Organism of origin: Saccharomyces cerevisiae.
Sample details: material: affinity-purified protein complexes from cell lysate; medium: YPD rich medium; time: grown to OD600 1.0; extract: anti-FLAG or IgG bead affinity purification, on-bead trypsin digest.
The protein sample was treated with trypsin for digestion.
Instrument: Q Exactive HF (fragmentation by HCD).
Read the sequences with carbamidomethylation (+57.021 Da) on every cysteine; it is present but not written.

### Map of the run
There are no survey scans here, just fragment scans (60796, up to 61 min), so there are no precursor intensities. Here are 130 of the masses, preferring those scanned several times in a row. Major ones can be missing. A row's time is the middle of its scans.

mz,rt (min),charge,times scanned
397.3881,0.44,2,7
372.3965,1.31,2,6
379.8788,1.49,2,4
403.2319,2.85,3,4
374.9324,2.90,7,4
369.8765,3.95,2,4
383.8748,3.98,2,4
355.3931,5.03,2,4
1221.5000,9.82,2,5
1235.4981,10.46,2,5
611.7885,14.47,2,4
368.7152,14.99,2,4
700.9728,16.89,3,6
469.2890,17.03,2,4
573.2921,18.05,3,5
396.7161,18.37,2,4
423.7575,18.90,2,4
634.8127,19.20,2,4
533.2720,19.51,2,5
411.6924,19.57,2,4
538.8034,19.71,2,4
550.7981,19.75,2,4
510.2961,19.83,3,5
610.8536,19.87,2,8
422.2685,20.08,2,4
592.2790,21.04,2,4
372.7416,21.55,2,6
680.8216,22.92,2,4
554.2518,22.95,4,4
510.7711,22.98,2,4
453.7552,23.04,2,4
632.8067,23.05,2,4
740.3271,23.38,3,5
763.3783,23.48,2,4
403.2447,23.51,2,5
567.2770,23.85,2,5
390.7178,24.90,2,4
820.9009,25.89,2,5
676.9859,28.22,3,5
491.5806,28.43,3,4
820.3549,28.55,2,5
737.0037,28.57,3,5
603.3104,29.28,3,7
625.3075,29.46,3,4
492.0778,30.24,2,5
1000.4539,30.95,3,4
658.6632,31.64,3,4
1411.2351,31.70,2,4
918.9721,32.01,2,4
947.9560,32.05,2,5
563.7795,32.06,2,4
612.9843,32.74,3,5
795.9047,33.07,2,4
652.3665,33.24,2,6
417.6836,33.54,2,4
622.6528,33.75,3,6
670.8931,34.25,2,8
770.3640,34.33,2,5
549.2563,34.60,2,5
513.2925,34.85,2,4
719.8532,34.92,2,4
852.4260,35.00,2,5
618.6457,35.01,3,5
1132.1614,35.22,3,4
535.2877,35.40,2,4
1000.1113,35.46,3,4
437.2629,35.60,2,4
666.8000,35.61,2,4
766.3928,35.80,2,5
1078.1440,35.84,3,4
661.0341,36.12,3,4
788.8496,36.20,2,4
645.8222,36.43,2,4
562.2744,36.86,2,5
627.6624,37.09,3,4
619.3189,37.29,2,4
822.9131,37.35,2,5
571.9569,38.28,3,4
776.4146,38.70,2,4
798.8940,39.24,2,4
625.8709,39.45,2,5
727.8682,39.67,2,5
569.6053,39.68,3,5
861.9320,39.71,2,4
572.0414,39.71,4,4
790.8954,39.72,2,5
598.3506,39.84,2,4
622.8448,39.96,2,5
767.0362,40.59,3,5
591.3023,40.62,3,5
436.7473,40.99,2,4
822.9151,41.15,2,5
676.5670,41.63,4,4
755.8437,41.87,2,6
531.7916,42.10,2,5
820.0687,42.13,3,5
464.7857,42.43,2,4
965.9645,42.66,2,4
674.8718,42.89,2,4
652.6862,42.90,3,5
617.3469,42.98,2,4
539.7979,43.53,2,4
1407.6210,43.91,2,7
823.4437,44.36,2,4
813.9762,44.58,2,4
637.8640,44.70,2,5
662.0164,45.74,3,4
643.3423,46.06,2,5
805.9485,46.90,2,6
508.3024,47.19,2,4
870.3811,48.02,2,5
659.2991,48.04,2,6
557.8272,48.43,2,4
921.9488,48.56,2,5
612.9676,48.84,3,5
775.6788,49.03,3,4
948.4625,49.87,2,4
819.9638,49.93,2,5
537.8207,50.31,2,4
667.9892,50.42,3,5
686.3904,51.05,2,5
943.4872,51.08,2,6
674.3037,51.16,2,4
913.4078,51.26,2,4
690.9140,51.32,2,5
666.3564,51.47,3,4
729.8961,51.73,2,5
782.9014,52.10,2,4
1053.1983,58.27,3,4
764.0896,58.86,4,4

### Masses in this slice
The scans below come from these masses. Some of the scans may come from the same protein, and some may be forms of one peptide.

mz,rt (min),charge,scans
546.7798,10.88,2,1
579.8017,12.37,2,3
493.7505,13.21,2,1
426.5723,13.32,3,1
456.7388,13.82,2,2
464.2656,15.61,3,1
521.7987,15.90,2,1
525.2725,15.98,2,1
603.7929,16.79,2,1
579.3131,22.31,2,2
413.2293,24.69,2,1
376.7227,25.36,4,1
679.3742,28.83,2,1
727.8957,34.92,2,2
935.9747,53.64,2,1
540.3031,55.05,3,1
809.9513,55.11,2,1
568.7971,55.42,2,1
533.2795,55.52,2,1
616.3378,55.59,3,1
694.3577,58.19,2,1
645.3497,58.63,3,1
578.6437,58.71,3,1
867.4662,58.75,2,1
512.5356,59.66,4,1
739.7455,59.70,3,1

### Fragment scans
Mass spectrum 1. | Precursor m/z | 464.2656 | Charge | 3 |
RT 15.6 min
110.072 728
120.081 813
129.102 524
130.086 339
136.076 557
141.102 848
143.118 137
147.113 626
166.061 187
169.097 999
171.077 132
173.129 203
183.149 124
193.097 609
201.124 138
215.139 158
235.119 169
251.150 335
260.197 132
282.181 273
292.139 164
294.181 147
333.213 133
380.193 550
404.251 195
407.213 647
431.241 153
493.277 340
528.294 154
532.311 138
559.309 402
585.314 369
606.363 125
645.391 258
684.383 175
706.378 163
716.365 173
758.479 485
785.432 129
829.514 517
Explained peaks: 147.113 [y1], 294.181 [y2], 431.241 [y3], 528.294 [y4], 585.314 [y5], 684.383 [y6], 785.432 [y7], 251.150 [b2], 380.193 [b3], 493.277 [b4], 606.363 [b5], 129.102 [y1-H2O], 130.086 [y1-NH3], 292.139 [internal GPH], 110.072 [immonium H], 120.081 [immonium F]
Peptide: IHEIITVGPHFK
Confidence: almost certain, 99%

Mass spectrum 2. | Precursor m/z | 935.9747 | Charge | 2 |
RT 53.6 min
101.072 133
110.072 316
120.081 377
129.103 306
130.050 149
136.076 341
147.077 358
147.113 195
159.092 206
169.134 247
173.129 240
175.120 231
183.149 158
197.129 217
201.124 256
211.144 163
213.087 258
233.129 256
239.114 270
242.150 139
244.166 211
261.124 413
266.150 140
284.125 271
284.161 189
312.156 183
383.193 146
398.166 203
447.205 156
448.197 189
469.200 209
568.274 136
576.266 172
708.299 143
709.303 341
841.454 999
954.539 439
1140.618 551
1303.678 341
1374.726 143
Explained peaks: 175.120 [y1], 841.454 [y7], 954.539 [y8], 1140.618 [y9], 1303.678 [y10], 1374.726 [y11], 197.129 [b2], 312.156 [b3], 383.193 [b4], 568.274 [b6], 169.134 [a2], 284.161 [a3], 183.149 [internal LP-CO], 211.144 [internal LP], 213.087 [internal PD], 284.125 [internal PDA], 398.166 [internal PDAN], 136.076 [immonium Y], 159.092 [immonium W]
Peptide: VPDANAYWLPNENVIR
Confidence: almost certain, 99%

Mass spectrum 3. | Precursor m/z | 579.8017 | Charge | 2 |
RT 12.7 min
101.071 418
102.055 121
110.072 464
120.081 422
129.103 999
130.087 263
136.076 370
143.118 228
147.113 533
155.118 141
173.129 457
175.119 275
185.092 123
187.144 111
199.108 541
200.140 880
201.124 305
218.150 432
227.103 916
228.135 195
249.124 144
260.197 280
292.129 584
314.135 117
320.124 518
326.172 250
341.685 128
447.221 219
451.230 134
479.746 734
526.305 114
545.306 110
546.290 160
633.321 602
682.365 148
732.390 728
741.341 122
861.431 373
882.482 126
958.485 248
Explained peaks: 147.113 [y1], 218.150 [y2], 447.221 [y4], 546.290 [y5], 633.321 [y6], 732.390 [y7], 861.431 [y8], 958.485 [y9], 479.746 [y9++], 201.124 [b2], 129.103 [y1-H2O], 130.087 [y1-NH3], 200.140 [y2-H2O], 173.129 [a2], 314.135 [internal SPE], 326.172 [internal PEV], 102.055 [immonium E]
Peptide: ISPEVSVNDAK
Confidence: almost certain, 99%

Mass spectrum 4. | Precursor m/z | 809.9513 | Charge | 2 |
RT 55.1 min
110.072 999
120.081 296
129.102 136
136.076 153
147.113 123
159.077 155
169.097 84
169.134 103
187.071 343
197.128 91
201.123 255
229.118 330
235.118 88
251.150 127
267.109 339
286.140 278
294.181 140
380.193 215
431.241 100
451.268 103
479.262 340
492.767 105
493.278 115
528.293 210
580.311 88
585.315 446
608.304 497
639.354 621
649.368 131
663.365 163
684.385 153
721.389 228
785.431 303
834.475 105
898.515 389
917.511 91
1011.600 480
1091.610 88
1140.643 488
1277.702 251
Against scan 1, this peptide measures about 228.11 Da heavier. The peaks in common include scan 1's y1, y2, y3, y4, y5, y6 and y7. Moved by the same mass: scan 1's b2 to 479.262 (b4 here), b3 to 608.304 (b5 here), b4 to 721.389 (b6 here), b5 to 834.475 (b7 here).
Explained peaks: 147.113 [y1], 294.181 [y2], 431.241 [y3], 528.293 [y4], 585.315 [y5], 684.385 [y6], 785.431 [y7], 898.515 [y8], 1011.600 [y9], 1140.643 [y10], 1277.702 [y11], 639.354 [y11++], 229.118 [b2], 479.262 [b4], 608.304 [b5], 721.389 [b6], 834.475 [b7], 1091.610 [b10], 663.365 [b12++], 129.102 [y1-H2O], 917.511 [b8-H2O], 201.123 [a2], 451.268 [a4], 580.311 [a5], 235.118 [internal PH], 251.150 [internal IH], 267.109 [internal HE], 380.193 [internal IHE], 493.278 [internal LIHE], 110.072 [immonium H], 120.081 [immonium F]
Peptide: DLIHEIITVGPHFK
Confidence: almost certain, 99%

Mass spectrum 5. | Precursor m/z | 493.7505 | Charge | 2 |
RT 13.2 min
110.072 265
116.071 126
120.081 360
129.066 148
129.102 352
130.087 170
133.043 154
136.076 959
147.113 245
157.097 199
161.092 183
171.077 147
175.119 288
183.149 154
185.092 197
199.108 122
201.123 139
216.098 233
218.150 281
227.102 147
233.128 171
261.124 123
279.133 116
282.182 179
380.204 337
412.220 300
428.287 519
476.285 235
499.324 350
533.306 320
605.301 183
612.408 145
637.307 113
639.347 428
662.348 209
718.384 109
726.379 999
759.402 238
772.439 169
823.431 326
Explained peaks: 175.119 [y1], 476.285 [y4], 639.347 [y5], 726.379 [y6], 823.431 [y7], 412.220 [y7++], 261.124 [b2], 233.128 [a2], 136.076 [immonium Y]
Peptide: YPSYSTIR
Confidence: almost certain, 99%

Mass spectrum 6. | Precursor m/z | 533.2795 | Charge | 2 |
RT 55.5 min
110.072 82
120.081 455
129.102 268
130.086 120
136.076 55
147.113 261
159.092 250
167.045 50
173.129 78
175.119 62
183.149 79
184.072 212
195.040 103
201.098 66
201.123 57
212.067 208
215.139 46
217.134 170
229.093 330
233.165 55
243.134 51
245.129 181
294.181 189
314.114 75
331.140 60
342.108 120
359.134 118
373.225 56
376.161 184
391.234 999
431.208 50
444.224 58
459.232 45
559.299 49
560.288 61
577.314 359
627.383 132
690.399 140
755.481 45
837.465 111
Explained peaks: 147.113 [y1], 294.181 [y2], 391.234 [y3], 577.314 [y4], 690.399 [y5], 837.465 [y6], 229.093 [b2], 376.161 [b3], 129.102 [y1-H2O], 130.086 [y1-NH3], 373.225 [y3-H2O], 559.299 [y4-H2O], 560.288 [y4-NH3], 212.067 [b2-NH3], 359.134 [b3-NH3], 201.098 [a2], 217.134 [internal PF-CO], 245.129 [internal PF], 431.208 [internal WPF], 120.081 [immonium F], 159.092 [immonium W]
Peptide: NNFLWPFK
Confidence: almost certain, 99%

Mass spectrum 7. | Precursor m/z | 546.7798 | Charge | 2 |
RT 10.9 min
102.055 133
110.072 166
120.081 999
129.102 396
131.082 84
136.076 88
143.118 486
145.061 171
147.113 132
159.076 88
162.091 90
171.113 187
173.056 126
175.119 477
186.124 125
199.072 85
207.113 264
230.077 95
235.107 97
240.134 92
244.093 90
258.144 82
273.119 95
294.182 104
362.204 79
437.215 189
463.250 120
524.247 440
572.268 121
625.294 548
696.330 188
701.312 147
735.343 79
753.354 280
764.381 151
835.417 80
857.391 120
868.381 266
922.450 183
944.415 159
Explained peaks: 147.113 [y1], 362.204 [y3], 463.250 [y4], 764.381 [y7], 835.417 [y8], 922.450 [y9], 171.113 [b2], 258.144 [b3], 129.102 [y1-H2O], 240.134 [b3-H2O], 143.118 [a2]
Peptide: GLSADSVTSQK
Confidence: almost certain, 99%

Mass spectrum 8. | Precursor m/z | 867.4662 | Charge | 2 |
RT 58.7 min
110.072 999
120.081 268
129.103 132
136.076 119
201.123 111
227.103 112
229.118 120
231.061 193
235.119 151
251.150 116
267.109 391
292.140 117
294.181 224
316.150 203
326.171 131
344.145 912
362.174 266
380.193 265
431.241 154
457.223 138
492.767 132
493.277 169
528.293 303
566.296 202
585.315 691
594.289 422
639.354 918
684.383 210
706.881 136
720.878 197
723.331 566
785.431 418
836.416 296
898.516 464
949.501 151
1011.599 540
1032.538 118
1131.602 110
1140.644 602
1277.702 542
Against scan 4, the neutral mass is about 115.03 Da heavier. The peaks in common include that scan's y5, y6, y7, y8, y9, y10, y11 and y11++. Shifted by that mass: that scan's b2 to 344.145 (b3 here), b4 to 594.289 (b5 here), b5 to 723.331 (b6 here), b6 to 836.416 (b7 here), b7 to 949.501 (b8 here).
Explained peaks: 294.181 [y2], 431.241 [y3], 528.293 [y4], 585.315 [y5], 684.383 [y6], 785.431 [y7], 898.516 [y8], 1011.599 [y9], 1140.644 [y10], 1277.702 [y11], 639.354 [y11++], 231.061 [b2], 344.145 [b3], 594.289 [b5], 723.331 [b6], 836.416 [b7], 949.501 [b8], 720.878 [b13++], 129.103 [y1-H2O], 1032.538 [b9-H2O], 1131.602 [b10-H2O], 316.150 [a3], 566.296 [a5], 201.123 [internal TV], 229.118 [internal DL], 235.119 [internal PH], 251.150 [internal IH], 267.109 [internal HE], 292.140 [internal GPH], 380.193 [internal IHE], 493.277 [internal LIHE], 110.072 [immonium H], 120.081 [immonium F]
Peptide: DDLIHEIITVGPHFK
Confidence: almost certain, 99%

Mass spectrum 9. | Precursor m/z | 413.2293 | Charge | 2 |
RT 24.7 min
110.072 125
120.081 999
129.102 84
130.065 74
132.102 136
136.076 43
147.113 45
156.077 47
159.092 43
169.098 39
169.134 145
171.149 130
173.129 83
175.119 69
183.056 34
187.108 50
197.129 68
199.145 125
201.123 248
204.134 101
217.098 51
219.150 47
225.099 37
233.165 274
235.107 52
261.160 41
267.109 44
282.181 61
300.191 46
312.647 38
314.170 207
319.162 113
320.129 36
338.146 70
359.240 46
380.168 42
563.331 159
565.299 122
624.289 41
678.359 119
Explained peaks: 147.113 [y1], 204.134 [y2], 319.162 [y3], 565.299 [y5], 261.160 [b2], 129.102 [y1-H2O], 187.108 [y2-NH3], 233.165 [a2], 120.081 [immonium F]
Peptide: FIFVDGK
Confidence: about even, 55%

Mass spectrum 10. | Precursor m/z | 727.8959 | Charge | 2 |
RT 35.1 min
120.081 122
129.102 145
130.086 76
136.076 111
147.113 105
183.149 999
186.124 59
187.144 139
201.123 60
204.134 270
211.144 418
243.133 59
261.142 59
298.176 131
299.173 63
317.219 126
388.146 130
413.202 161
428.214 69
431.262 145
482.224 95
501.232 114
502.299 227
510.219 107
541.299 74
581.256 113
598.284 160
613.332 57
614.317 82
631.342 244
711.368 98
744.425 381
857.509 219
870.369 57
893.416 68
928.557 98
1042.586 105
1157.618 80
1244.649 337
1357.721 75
Explained peaks: 147.113 [y1], 204.134 [y2], 317.219 [y3], 431.262 [y4], 502.299 [y5], 631.342 [y6], 744.425 [y7], 857.509 [y8], 1042.586 [y10], 1157.618 [y11], 1244.649 [y12], 1357.721 [y13], 211.144 [b2], 298.176 [b3], 413.202 [b4], 598.284 [b6], 711.368 [b7], 129.102 [y1-H2O], 130.086 [y1-NH3], 186.124 [y2-H2O], 613.332 [y6-H2O], 614.317 [y6-NH3], 510.219 [b5-NH3], 581.256 [b6-NH3], 183.149 [a2], 201.123 [internal LS], 243.133 [internal IE], 299.173 [internal NAI], 388.146 [internal SDNA], 428.214 [internal IEAN]
Peptide: PLSDNAIIEANLGK
Confidence: almost certain, 99%

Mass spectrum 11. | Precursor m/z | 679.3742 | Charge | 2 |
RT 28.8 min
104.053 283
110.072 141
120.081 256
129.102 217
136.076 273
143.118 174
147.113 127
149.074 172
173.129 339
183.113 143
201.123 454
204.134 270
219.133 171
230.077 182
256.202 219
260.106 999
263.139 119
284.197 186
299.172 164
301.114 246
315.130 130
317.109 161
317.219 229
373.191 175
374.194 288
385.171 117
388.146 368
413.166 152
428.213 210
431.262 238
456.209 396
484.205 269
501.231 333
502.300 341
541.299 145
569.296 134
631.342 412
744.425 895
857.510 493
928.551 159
Relative to scan 10, the neutral mass is about 97.04 Da lighter. Shared peaks include that scan's y1, y2, y3, y4, y5, y6, y7 and y8. Moved by the same mass: scan 10's b6 to 501.231 (b5 here).
Explained peaks: 147.113 [y1], 204.134 [y2], 317.219 [y3], 431.262 [y4], 502.300 [y5], 631.342 [y6], 744.425 [y7], 857.510 [y8], 928.551 [y9], 201.123 [b2], 501.231 [b5], 129.102 [y1-H2O], 183.113 [b2-H2O], 413.166 [b4-NH3], 484.205 [b5-NH3], 173.129 [a2], 230.077 [internal DN], 299.172 [internal NAI], 301.114 [internal DNA], 315.130 [internal EAN], 317.109 [internal SDN], 388.146 [internal SDNA], 428.213 [internal IEAN]
Peptide: LSDNAIIEANLGK
Confidence: highly likely, 90%

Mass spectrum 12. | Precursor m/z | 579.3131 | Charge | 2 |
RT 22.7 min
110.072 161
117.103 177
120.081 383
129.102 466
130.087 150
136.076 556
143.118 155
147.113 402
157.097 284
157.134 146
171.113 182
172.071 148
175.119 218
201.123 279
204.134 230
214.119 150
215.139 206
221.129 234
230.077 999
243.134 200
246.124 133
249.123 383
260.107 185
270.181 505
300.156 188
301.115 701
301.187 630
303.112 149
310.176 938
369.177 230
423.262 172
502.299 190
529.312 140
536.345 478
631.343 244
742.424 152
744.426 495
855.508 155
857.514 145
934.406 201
Against scan 11, this peptide measures about 200.12 Da lighter. Recurring here: that scan's y1, y2, y5, y6, y7 and y8. Shifted by that mass: that scan's b5 to 301.115 (b3 here).
Explained peaks: 147.113 [y1], 204.134 [y2], 502.299 [y5], 631.343 [y6], 744.426 [y7], 857.514 [y8], 230.077 [b2], 301.115 [b3], 129.102 [y1-H2O], 130.087 [y1-NH3]
Peptide: DNAIIEANLGK
Confidence: almost certain, 99%

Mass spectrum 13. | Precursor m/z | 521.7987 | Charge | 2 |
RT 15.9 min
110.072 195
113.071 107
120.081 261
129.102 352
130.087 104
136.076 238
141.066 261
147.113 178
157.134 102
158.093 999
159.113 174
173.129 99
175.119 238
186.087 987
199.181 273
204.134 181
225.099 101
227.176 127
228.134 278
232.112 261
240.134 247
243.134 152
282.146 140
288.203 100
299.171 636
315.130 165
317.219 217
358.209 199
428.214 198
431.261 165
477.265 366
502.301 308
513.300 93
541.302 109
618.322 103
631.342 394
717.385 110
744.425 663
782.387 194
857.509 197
Relative to scan 12, this peptide measures about 115.03 Da lighter. The peaks in common include scan 12's y1, y2, y5, y6, y7 and y8. Moved by the same mass: scan 12's b3 to 186.087 (b2 here).
Explained peaks: 147.113 [y1], 204.134 [y2], 317.219 [y3], 431.261 [y4], 502.301 [y5], 631.342 [y6], 744.425 [y7], 857.509 [y8], 186.087 [b2], 299.171 [b3], 541.302 [b5], 129.102 [y1-H2O], 130.087 [y1-NH3], 282.146 [b3-NH3], 158.093 [a2], 513.300 [a5], 199.181 [internal II-CO], 227.176 [internal II], 228.134 [internal NL], 243.134 [internal IE], 315.130 [internal EAN], 428.214 [internal IEAN]
Peptide: NAIIEANLGK
Confidence: almost certain, 99%

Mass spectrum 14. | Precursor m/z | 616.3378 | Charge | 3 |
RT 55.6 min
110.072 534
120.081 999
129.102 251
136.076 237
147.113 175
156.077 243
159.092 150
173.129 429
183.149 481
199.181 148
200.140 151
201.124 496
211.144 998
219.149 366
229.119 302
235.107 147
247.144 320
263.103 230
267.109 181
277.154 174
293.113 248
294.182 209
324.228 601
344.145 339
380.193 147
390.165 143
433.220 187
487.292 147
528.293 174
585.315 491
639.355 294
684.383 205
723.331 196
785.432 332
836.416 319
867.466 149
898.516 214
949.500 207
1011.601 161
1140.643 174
Against scan 8, this peptide measures about 113.07 Da heavier. Shared peaks include scan 8's y4, y5, y6, y7, y8, y9, y10 and y11++. Shifted by that mass: scan 8's b6 to 836.416 (b7 here), b7 to 949.500 (b8 here).
Explained peaks: 147.113 [y1], 294.182 [y2], 528.293 [y4], 585.315 [y5], 684.383 [y6], 785.432 [y7], 898.516 [y8], 1011.601 [y9], 1140.643 [y10], 639.355 [y11++], 867.466 [y15++], 229.119 [b2], 344.145 [b3], 836.416 [b7], 949.500 [b8], 129.102 [y1-H2O], 277.154 [y2-NH3], 201.124 [a2], 267.109 [internal HE], 380.193 [internal IHE], 110.072 [immonium H], 120.081 [immonium F]
Peptide: IDDLIHEIITVGPHFK
Confidence: almost certain, 99%

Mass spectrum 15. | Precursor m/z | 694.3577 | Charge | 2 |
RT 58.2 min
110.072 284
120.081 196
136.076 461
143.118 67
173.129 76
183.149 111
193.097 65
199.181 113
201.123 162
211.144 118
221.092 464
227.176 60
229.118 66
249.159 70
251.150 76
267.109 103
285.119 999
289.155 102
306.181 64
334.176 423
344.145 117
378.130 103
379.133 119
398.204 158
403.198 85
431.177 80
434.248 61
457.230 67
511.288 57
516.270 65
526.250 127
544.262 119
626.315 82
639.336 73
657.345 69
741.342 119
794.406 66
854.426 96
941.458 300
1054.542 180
Explained peaks: 285.119 [y2], 398.204 [y3], 511.288 [y4], 626.315 [y5], 741.342 [y6], 854.426 [y7], 941.458 [y8], 1054.542 [y9], 221.092 [b2], 334.176 [b3], 267.109 [y2-H2O], 193.097 [a2], 306.181 [a3], 173.129 [internal LS-CO], 199.181 [internal IL-CO], 201.123 [internal LS], 227.176 [internal IL], 229.118 [internal ID], 251.150 [internal IH], 344.145 [internal IDD], 431.177 [internal SIDD], 457.230 [internal IDDL], 110.072 [immonium H], 136.076 [immonium Y]
Peptide: YGILSIDDLIHE
Confidence: almost certain, 99%

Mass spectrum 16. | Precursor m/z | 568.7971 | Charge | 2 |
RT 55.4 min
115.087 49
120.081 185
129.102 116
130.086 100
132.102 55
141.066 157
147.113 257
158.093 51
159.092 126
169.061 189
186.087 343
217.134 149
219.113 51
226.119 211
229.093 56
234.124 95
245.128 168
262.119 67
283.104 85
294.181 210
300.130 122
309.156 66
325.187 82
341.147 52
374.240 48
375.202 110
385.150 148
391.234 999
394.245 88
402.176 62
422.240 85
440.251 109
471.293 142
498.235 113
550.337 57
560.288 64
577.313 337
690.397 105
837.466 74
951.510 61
Relative to scan 6, this peptide measures about 71.04 Da heavier. Recurring here: scan 6's y1, y2, y3, y4, y5 and y6. Shifted by that mass: that scan's b2 to 300.130 (b3 here).
Explained peaks: 147.113 [y1], 294.181 [y2], 391.234 [y3], 577.313 [y4], 690.397 [y5], 837.466 [y6], 951.510 [y7], 186.087 [b2], 300.130 [b3], 560.288 [b5], 129.102 [y1-H2O], 130.086 [y1-NH3], 169.061 [b2-NH3], 283.104 [b3-NH3], 158.093 [a2], 217.134 [internal PF-CO], 229.093 [internal NN], 234.124 [internal NF-CO], 245.128 [internal PF], 262.119 [internal NF], 375.202 [internal NFL], 120.081 [immonium F], 159.092 [immonium W]
Peptide: ANNFLWPFK
Confidence: almost certain, 99%

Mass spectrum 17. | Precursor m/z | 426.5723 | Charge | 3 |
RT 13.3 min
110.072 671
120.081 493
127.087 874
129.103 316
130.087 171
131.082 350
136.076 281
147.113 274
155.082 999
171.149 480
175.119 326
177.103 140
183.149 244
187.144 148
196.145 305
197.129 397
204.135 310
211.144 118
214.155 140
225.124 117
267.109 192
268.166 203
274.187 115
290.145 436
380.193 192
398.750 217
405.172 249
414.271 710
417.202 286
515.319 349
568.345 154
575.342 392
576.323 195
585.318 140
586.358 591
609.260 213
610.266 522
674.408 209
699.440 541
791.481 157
Against scan 1, this peptide measures about 113.08 Da lighter. The peaks in common include that scan's y1 and y5. Moved by the same mass: that scan's b3 to 267.109 (b2 here), b4 to 380.193 (b3 here).
Explained peaks: 147.113 [y1], 585.318 [y5], 267.109 [b2], 380.193 [b3], 129.103 [y1-H2O], 130.087 [y1-NH3], 576.323 [b5-H2O], 110.072 [immonium H], 120.081 [immonium F]
Peptide: HEIITVGPHFK
Confidence: about even, 50%

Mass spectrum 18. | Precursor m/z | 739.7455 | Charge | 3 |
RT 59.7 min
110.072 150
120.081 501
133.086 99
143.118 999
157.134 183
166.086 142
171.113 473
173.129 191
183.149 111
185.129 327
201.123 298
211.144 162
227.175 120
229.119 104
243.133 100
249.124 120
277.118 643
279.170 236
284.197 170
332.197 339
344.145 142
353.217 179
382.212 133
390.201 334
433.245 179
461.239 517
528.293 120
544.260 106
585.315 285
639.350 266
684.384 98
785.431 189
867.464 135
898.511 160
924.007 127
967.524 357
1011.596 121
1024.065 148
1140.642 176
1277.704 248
Relative to scan 14, this peptide measures about 370.22 Da heavier. Recurring here: that scan's y5, y6, y7, y8, y9, y10, y11++ and y15++.
Explained peaks: 528.293 [y4], 585.315 [y5], 684.384 [y6], 785.431 [y7], 898.511 [y8], 1011.596 [y9], 1140.642 [y10], 1277.704 [y11], 639.350 [y11++], 867.464 [y15++], 924.007 [y16++], 967.524 [y17++], 1024.065 [y18++], 171.113 [b2], 284.197 [b3], 353.217 [b4-H2O], 143.118 [a2], 173.129 [internal LS-CO], 201.123 [internal LS], 227.175 [internal IL], 229.119 [internal ID], 243.133 [internal EI], 344.145 [internal IDD], 110.072 [immonium H], 120.081 [immonium F]
Peptide: GILSIDDLIHEIITVGPHFK
Confidence: almost certain, 99%

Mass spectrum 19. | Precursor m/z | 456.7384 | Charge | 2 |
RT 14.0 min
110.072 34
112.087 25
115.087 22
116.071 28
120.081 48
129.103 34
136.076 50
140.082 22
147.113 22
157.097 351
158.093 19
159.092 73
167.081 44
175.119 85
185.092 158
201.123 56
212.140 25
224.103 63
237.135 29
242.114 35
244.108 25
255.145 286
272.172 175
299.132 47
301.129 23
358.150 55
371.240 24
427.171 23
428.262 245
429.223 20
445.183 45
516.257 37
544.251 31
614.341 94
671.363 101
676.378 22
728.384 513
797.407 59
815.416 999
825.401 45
Explained peaks: 175.119 [y1], 272.172 [y2], 371.240 [y3], 428.262 [y4], 614.341 [y5], 671.363 [y6], 728.384 [y7], 815.416 [y8], 185.092 [b2], 242.114 [b3], 299.132 [b4], 158.093 [y1-NH3], 255.145 [y2-NH3], 797.407 [y8-H2O], 167.081 [b2-H2O], 224.103 [b3-H2O], 157.097 [a2], 244.108 [internal GW], 301.129 [internal GGW], 358.150 [internal GGWG], 112.087 [immonium R-NH3], 159.092 [immonium W]
Peptide: PSGGWGVPR
Confidence: almost certain, 99%

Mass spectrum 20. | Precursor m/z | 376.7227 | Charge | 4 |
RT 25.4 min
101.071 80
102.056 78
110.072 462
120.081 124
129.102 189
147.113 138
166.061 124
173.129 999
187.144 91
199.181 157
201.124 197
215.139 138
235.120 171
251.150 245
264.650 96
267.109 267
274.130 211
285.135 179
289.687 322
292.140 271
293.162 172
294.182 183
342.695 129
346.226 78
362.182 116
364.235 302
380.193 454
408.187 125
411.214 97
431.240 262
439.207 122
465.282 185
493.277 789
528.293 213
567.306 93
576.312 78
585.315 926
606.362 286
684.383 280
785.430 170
Compared with scan 1, the neutral mass is about 113.09 Da heavier. Shared peaks include that scan's y1, y2, y3, y4, y5, y6 and y7. Moved by the same mass: that scan's b2 to 364.235 (b3 here), b3 to 493.277 (b4 here), b4 to 606.362 (b5 here).
Explained peaks: 147.113 [y1], 294.182 [y2], 431.240 [y3], 528.293 [y4], 264.650 [y4++], 585.315 [y5], 293.162 [y5++], 684.383 [y6], 342.695 [y6++], 785.430 [y7], 364.235 [b3], 493.277 [b4], 606.362 [b5], 129.102 [y1-H2O], 346.226 [b3-H2O], 199.181 [a2], 465.282 [a4], 173.129 [internal TV-CO], 187.144 [internal IT-CO], 201.124 [internal TV], 215.139 [internal IT], 235.120 [internal PH], 251.150 [internal IH], 267.109 [internal HE], 285.135 [internal HF], 292.140 [internal GPH], 362.182 [internal IHE-H2O], 380.193 [internal IHE], 439.207 [internal GPHF], 102.056 [immonium E], 110.072 [immonium H], 120.081 [immonium F]
Peptide: LIHEIITVGPHFK
Confidence: almost certain, 99%

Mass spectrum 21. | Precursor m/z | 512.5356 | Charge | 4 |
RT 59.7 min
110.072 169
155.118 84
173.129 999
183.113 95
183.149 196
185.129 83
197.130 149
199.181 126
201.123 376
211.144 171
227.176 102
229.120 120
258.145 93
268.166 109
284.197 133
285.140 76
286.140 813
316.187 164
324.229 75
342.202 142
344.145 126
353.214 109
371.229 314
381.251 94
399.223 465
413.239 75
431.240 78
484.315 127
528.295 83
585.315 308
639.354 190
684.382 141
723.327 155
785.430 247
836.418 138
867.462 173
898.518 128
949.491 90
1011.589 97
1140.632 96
Compared with scan 18, this peptide measures about 170.10 Da lighter. Recurring here: scan 18's y5, y6, y7, y8, y9, y10, y11++ and y15++.
Explained peaks: 431.240 [y3], 528.295 [y4], 585.315 [y5], 684.382 [y6], 785.430 [y7], 898.518 [y8], 1011.589 [y9], 1140.632 [y10], 639.354 [y11++], 867.462 [y15++], 201.123 [b2], 183.113 [b2-H2O], 173.129 [a2], 199.181 [internal LI-CO], 227.176 [internal LI], 229.120 [internal ID], 258.145 [internal TVG], 342.202 [internal DLI], 344.145 [internal IDD], 371.229 [internal ITVG], 110.072 [immonium H]
Peptide: LSIDDLIHEIITVGPHFK
Confidence: almost certain, 99%

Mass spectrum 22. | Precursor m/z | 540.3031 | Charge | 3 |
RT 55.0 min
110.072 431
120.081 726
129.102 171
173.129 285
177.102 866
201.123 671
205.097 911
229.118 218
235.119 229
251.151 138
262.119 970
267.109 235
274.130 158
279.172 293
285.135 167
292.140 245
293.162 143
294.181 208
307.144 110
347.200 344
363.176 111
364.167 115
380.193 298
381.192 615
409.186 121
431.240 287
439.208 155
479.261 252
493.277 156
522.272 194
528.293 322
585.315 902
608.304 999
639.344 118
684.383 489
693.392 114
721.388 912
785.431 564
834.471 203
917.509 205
The same neutral mass as scan 4, at another charge and at about the same time. Shared peaks include that scan's b6, b7, y2, y3, y4, y5, y6 and y7.
Explained peaks: 294.181 [y2], 431.240 [y3], 528.293 [y4], 585.315 [y5], 293.162 [y5++], 684.383 [y6], 785.431 [y7], 229.118 [b2], 479.261 [b4], 608.304 [b5], 721.388 [b6], 834.471 [b7], 129.102 [y1-H2O], 917.509 [b8-H2O], 201.123 [a2], 693.392 [a6], 235.119 [internal PH], 251.151 [internal IH], 267.109 [internal HE], 285.135 [internal HF], 292.140 [internal GPH], 380.193 [internal IHE], 439.208 [internal GPHF], 493.277 [internal LIHE], 110.072 [immonium H], 120.081 [immonium F]
Peptide: DLIHEIITVGPHFK
Confidence: almost certain, 99%

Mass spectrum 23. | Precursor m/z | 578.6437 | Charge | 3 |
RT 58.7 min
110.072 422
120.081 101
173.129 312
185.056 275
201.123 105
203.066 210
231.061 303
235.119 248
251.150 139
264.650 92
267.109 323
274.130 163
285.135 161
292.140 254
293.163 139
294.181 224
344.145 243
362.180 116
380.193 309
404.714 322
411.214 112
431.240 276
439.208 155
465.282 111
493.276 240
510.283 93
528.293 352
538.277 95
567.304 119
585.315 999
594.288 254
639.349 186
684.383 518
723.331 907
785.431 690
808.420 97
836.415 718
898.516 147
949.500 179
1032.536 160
The same neutral mass as scan 8, at another charge and at about the same time. Shared peaks include that scan's y2, y3, y4, y5, y6, y7, y8 and y11++.
Explained peaks: 294.181 [y2], 431.240 [y3], 528.293 [y4], 264.650 [y4++], 585.315 [y5], 293.163 [y5++], 684.383 [y6], 785.431 [y7], 898.516 [y8], 639.349 [y11++], 231.061 [b2], 344.145 [b3], 594.288 [b5], 723.331 [b6], 836.415 [b7], 949.500 [b8], 510.283 [y4-H2O], 1032.536 [b9-H2O], 203.066 [a2], 808.420 [a7], 173.129 [internal TV-CO], 201.123 [internal TV], 235.119 [internal PH], 251.150 [internal IH], 267.109 [internal HE], 285.135 [internal HF], 292.140 [internal GPH], 362.180 [internal IHE-H2O], 380.193 [internal IHE], 439.208 [internal GPHF], 493.276 [internal LIHE], 110.072 [immonium H], 120.081 [immonium F]
Peptide: DDLIHEIITVGPHFK
Confidence: almost certain, 99%

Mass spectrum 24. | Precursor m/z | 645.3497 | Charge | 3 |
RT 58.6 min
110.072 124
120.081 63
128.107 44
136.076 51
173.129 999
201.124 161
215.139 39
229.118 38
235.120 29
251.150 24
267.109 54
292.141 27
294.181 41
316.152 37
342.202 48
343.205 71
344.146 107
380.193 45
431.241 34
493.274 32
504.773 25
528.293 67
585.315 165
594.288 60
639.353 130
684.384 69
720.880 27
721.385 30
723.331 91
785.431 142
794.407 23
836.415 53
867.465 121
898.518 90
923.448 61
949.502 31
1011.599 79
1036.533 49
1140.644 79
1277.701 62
Compared with scan 14, this peptide measures about 87.04 Da heavier. The peaks in common include scan 14's y5, y6, y7, y8, y9, y10, y11++ and y15++. Shifted by that mass: that scan's b2 to 316.152 (b3 here), b7 to 923.448 (b8 here), b8 to 1036.533 (b9 here).
Explained peaks: 294.181 [y2], 431.241 [y3], 528.293 [y4], 585.315 [y5], 684.384 [y6], 785.431 [y7], 898.518 [y8], 1011.599 [y9], 1140.644 [y10], 1277.701 [y11], 639.353 [y11++], 867.465 [y15++], 201.124 [b2], 316.152 [b3], 794.407 [b7], 923.448 [b8], 1036.533 [b9], 173.129 [a2], 215.139 [internal IT], 229.118 [internal ID], 235.120 [internal PH], 251.150 [internal IH], 267.109 [internal HE], 292.141 [internal GPH], 342.202 [internal DLI], 344.146 [internal IDD], 380.193 [internal IHE], 493.274 [internal LIHE], 110.072 [immonium H], 120.081 [immonium F]
Peptide: SIDDLIHEIITVGPHFK
Confidence: almost certain, 99%

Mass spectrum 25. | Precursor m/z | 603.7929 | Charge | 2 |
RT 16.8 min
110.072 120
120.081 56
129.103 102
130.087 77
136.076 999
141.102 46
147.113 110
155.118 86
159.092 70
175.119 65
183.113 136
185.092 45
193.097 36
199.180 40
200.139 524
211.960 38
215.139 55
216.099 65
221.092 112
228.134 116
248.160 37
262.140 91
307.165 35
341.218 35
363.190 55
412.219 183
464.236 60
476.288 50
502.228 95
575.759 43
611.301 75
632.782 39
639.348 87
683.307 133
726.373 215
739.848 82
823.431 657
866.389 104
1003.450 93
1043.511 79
Compared with scan 5, this peptide measures about 220.08 Da heavier. The peaks in common include that scan's y1, y4, y5, y6, y7 and y7++.
Explained peaks: 175.119 [y1], 476.288 [y4], 639.348 [y5], 726.373 [y6], 823.431 [y7], 412.219 [y7++], 1043.511 [y9], 221.092 [b2], 193.097 [a2], 185.092 [internal PS], 215.139 [internal TI], 136.076 [immonium Y]
Peptide: YGYPSYSTIR
Confidence: almost certain, 99%

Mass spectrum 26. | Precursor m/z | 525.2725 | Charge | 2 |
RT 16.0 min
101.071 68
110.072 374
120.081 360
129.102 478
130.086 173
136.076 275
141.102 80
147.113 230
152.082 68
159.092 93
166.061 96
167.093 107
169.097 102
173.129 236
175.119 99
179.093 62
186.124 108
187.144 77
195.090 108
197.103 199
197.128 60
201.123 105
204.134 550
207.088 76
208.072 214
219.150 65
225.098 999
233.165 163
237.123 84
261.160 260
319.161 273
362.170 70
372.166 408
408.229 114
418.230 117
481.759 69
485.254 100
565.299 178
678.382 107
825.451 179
Explained peaks: 147.113 [y1], 204.134 [y2], 319.161 [y3], 418.230 [y4], 565.299 [y5], 678.382 [y6], 825.451 [y7], 481.759 [y8++], 225.098 [b2], 372.166 [b3], 485.254 [b4], 129.102 [y1-H2O], 130.086 [y1-NH3], 186.124 [y2-H2O], 207.088 [b2-H2O], 197.103 [a2], 233.165 [internal FI-CO], 261.160 [internal FI], 362.170 [internal FVD], 408.229 [internal FIF], 110.072 [immonium H], 120.081 [immonium F]
Peptide: SHFIFVDGK
Confidence: almost certain, 99%

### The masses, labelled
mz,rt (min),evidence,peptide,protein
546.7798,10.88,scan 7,GLSADSVTSQK,DOT5
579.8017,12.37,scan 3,ISPEVSVNDAK,DOT5
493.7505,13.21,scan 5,YPSYSTIR,RPL7A (or a close relative)
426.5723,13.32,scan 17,HEIITVGPHFK (uncertain),"RPL7A (or a close relative), if the peptide is right"
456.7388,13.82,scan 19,PSGGWGVPR,RPL7A (or a close relative)
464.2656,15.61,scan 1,IHEIITVGPHFK,RPL7A (or a close relative)
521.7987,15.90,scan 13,NAIIEANLGK,RPL7A (or a close relative)
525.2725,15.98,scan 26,SHFIFVDGK,DOT5
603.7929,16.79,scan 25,YGYPSYSTIR,RPL7A (or a close relative)
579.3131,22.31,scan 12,DNAIIEANLGK,RPL7A (or a close relative)
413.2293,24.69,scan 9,FIFVDGK (uncertain),"DOT5, if the peptide is right"
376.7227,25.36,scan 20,LIHEIITVGPHFK,RPL7A (or a close relative)
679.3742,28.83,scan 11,LSDNAIIEANLGK,RPL7A (or a close relative)
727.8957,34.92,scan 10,PLSDNAIIEANLGK,RPL7A (or a close relative)
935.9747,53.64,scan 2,VPDANAYWLPNENVIR,LAT1
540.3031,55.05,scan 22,DLIHEIITVGPHFK,RPL7A (or a close relative)
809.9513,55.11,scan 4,DLIHEIITVGPHFK,RPL7A (or a close relative)
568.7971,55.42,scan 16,ANNFLWPFK,RPL7A (or a close relative)
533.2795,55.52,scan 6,NNFLWPFK,RPL7A (or a close relative)
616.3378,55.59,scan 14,IDDLIHEIITVGPHFK,RPL7A (or a close relative)
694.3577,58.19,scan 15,YGILSIDDLIHE,RPL7A (or a close relative)
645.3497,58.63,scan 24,SIDDLIHEIITVGPHFK,RPL7A (or a close relative)
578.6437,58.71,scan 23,DDLIHEIITVGPHFK,RPL7A (or a close relative)
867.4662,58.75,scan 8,DDLIHEIITVGPHFK,RPL7A (or a close relative)
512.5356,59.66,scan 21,LSIDDLIHEIITVGPHFK,RPL7A (or a close relative)
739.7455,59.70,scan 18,GILSIDDLIHEIITVGPHFK,RPL7A (or a close relative)

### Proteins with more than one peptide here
- Scans 1, 4, 5, 6, 8, 10, 11, 12, 13, 14, 15, 16, 18, 19, 20, 21, 22, 23, 24 and 25: 18 peptides of Large ribosomal subunit protein uL30A (RPL7A, P05737). These scans cover residues 136-145, 162-196, 198-206 and 210-218 of its 244 residues. Each could also come from a close relative. Scan 17 may belong here too.
- Scans 3, 7 and 26: 3 peptides of Peroxiredoxin DOT5 (DOT5, P40553). These scans cover residues 129-139, 176-184 and 192-202 of its 215 residues. Scan 9 may belong here too.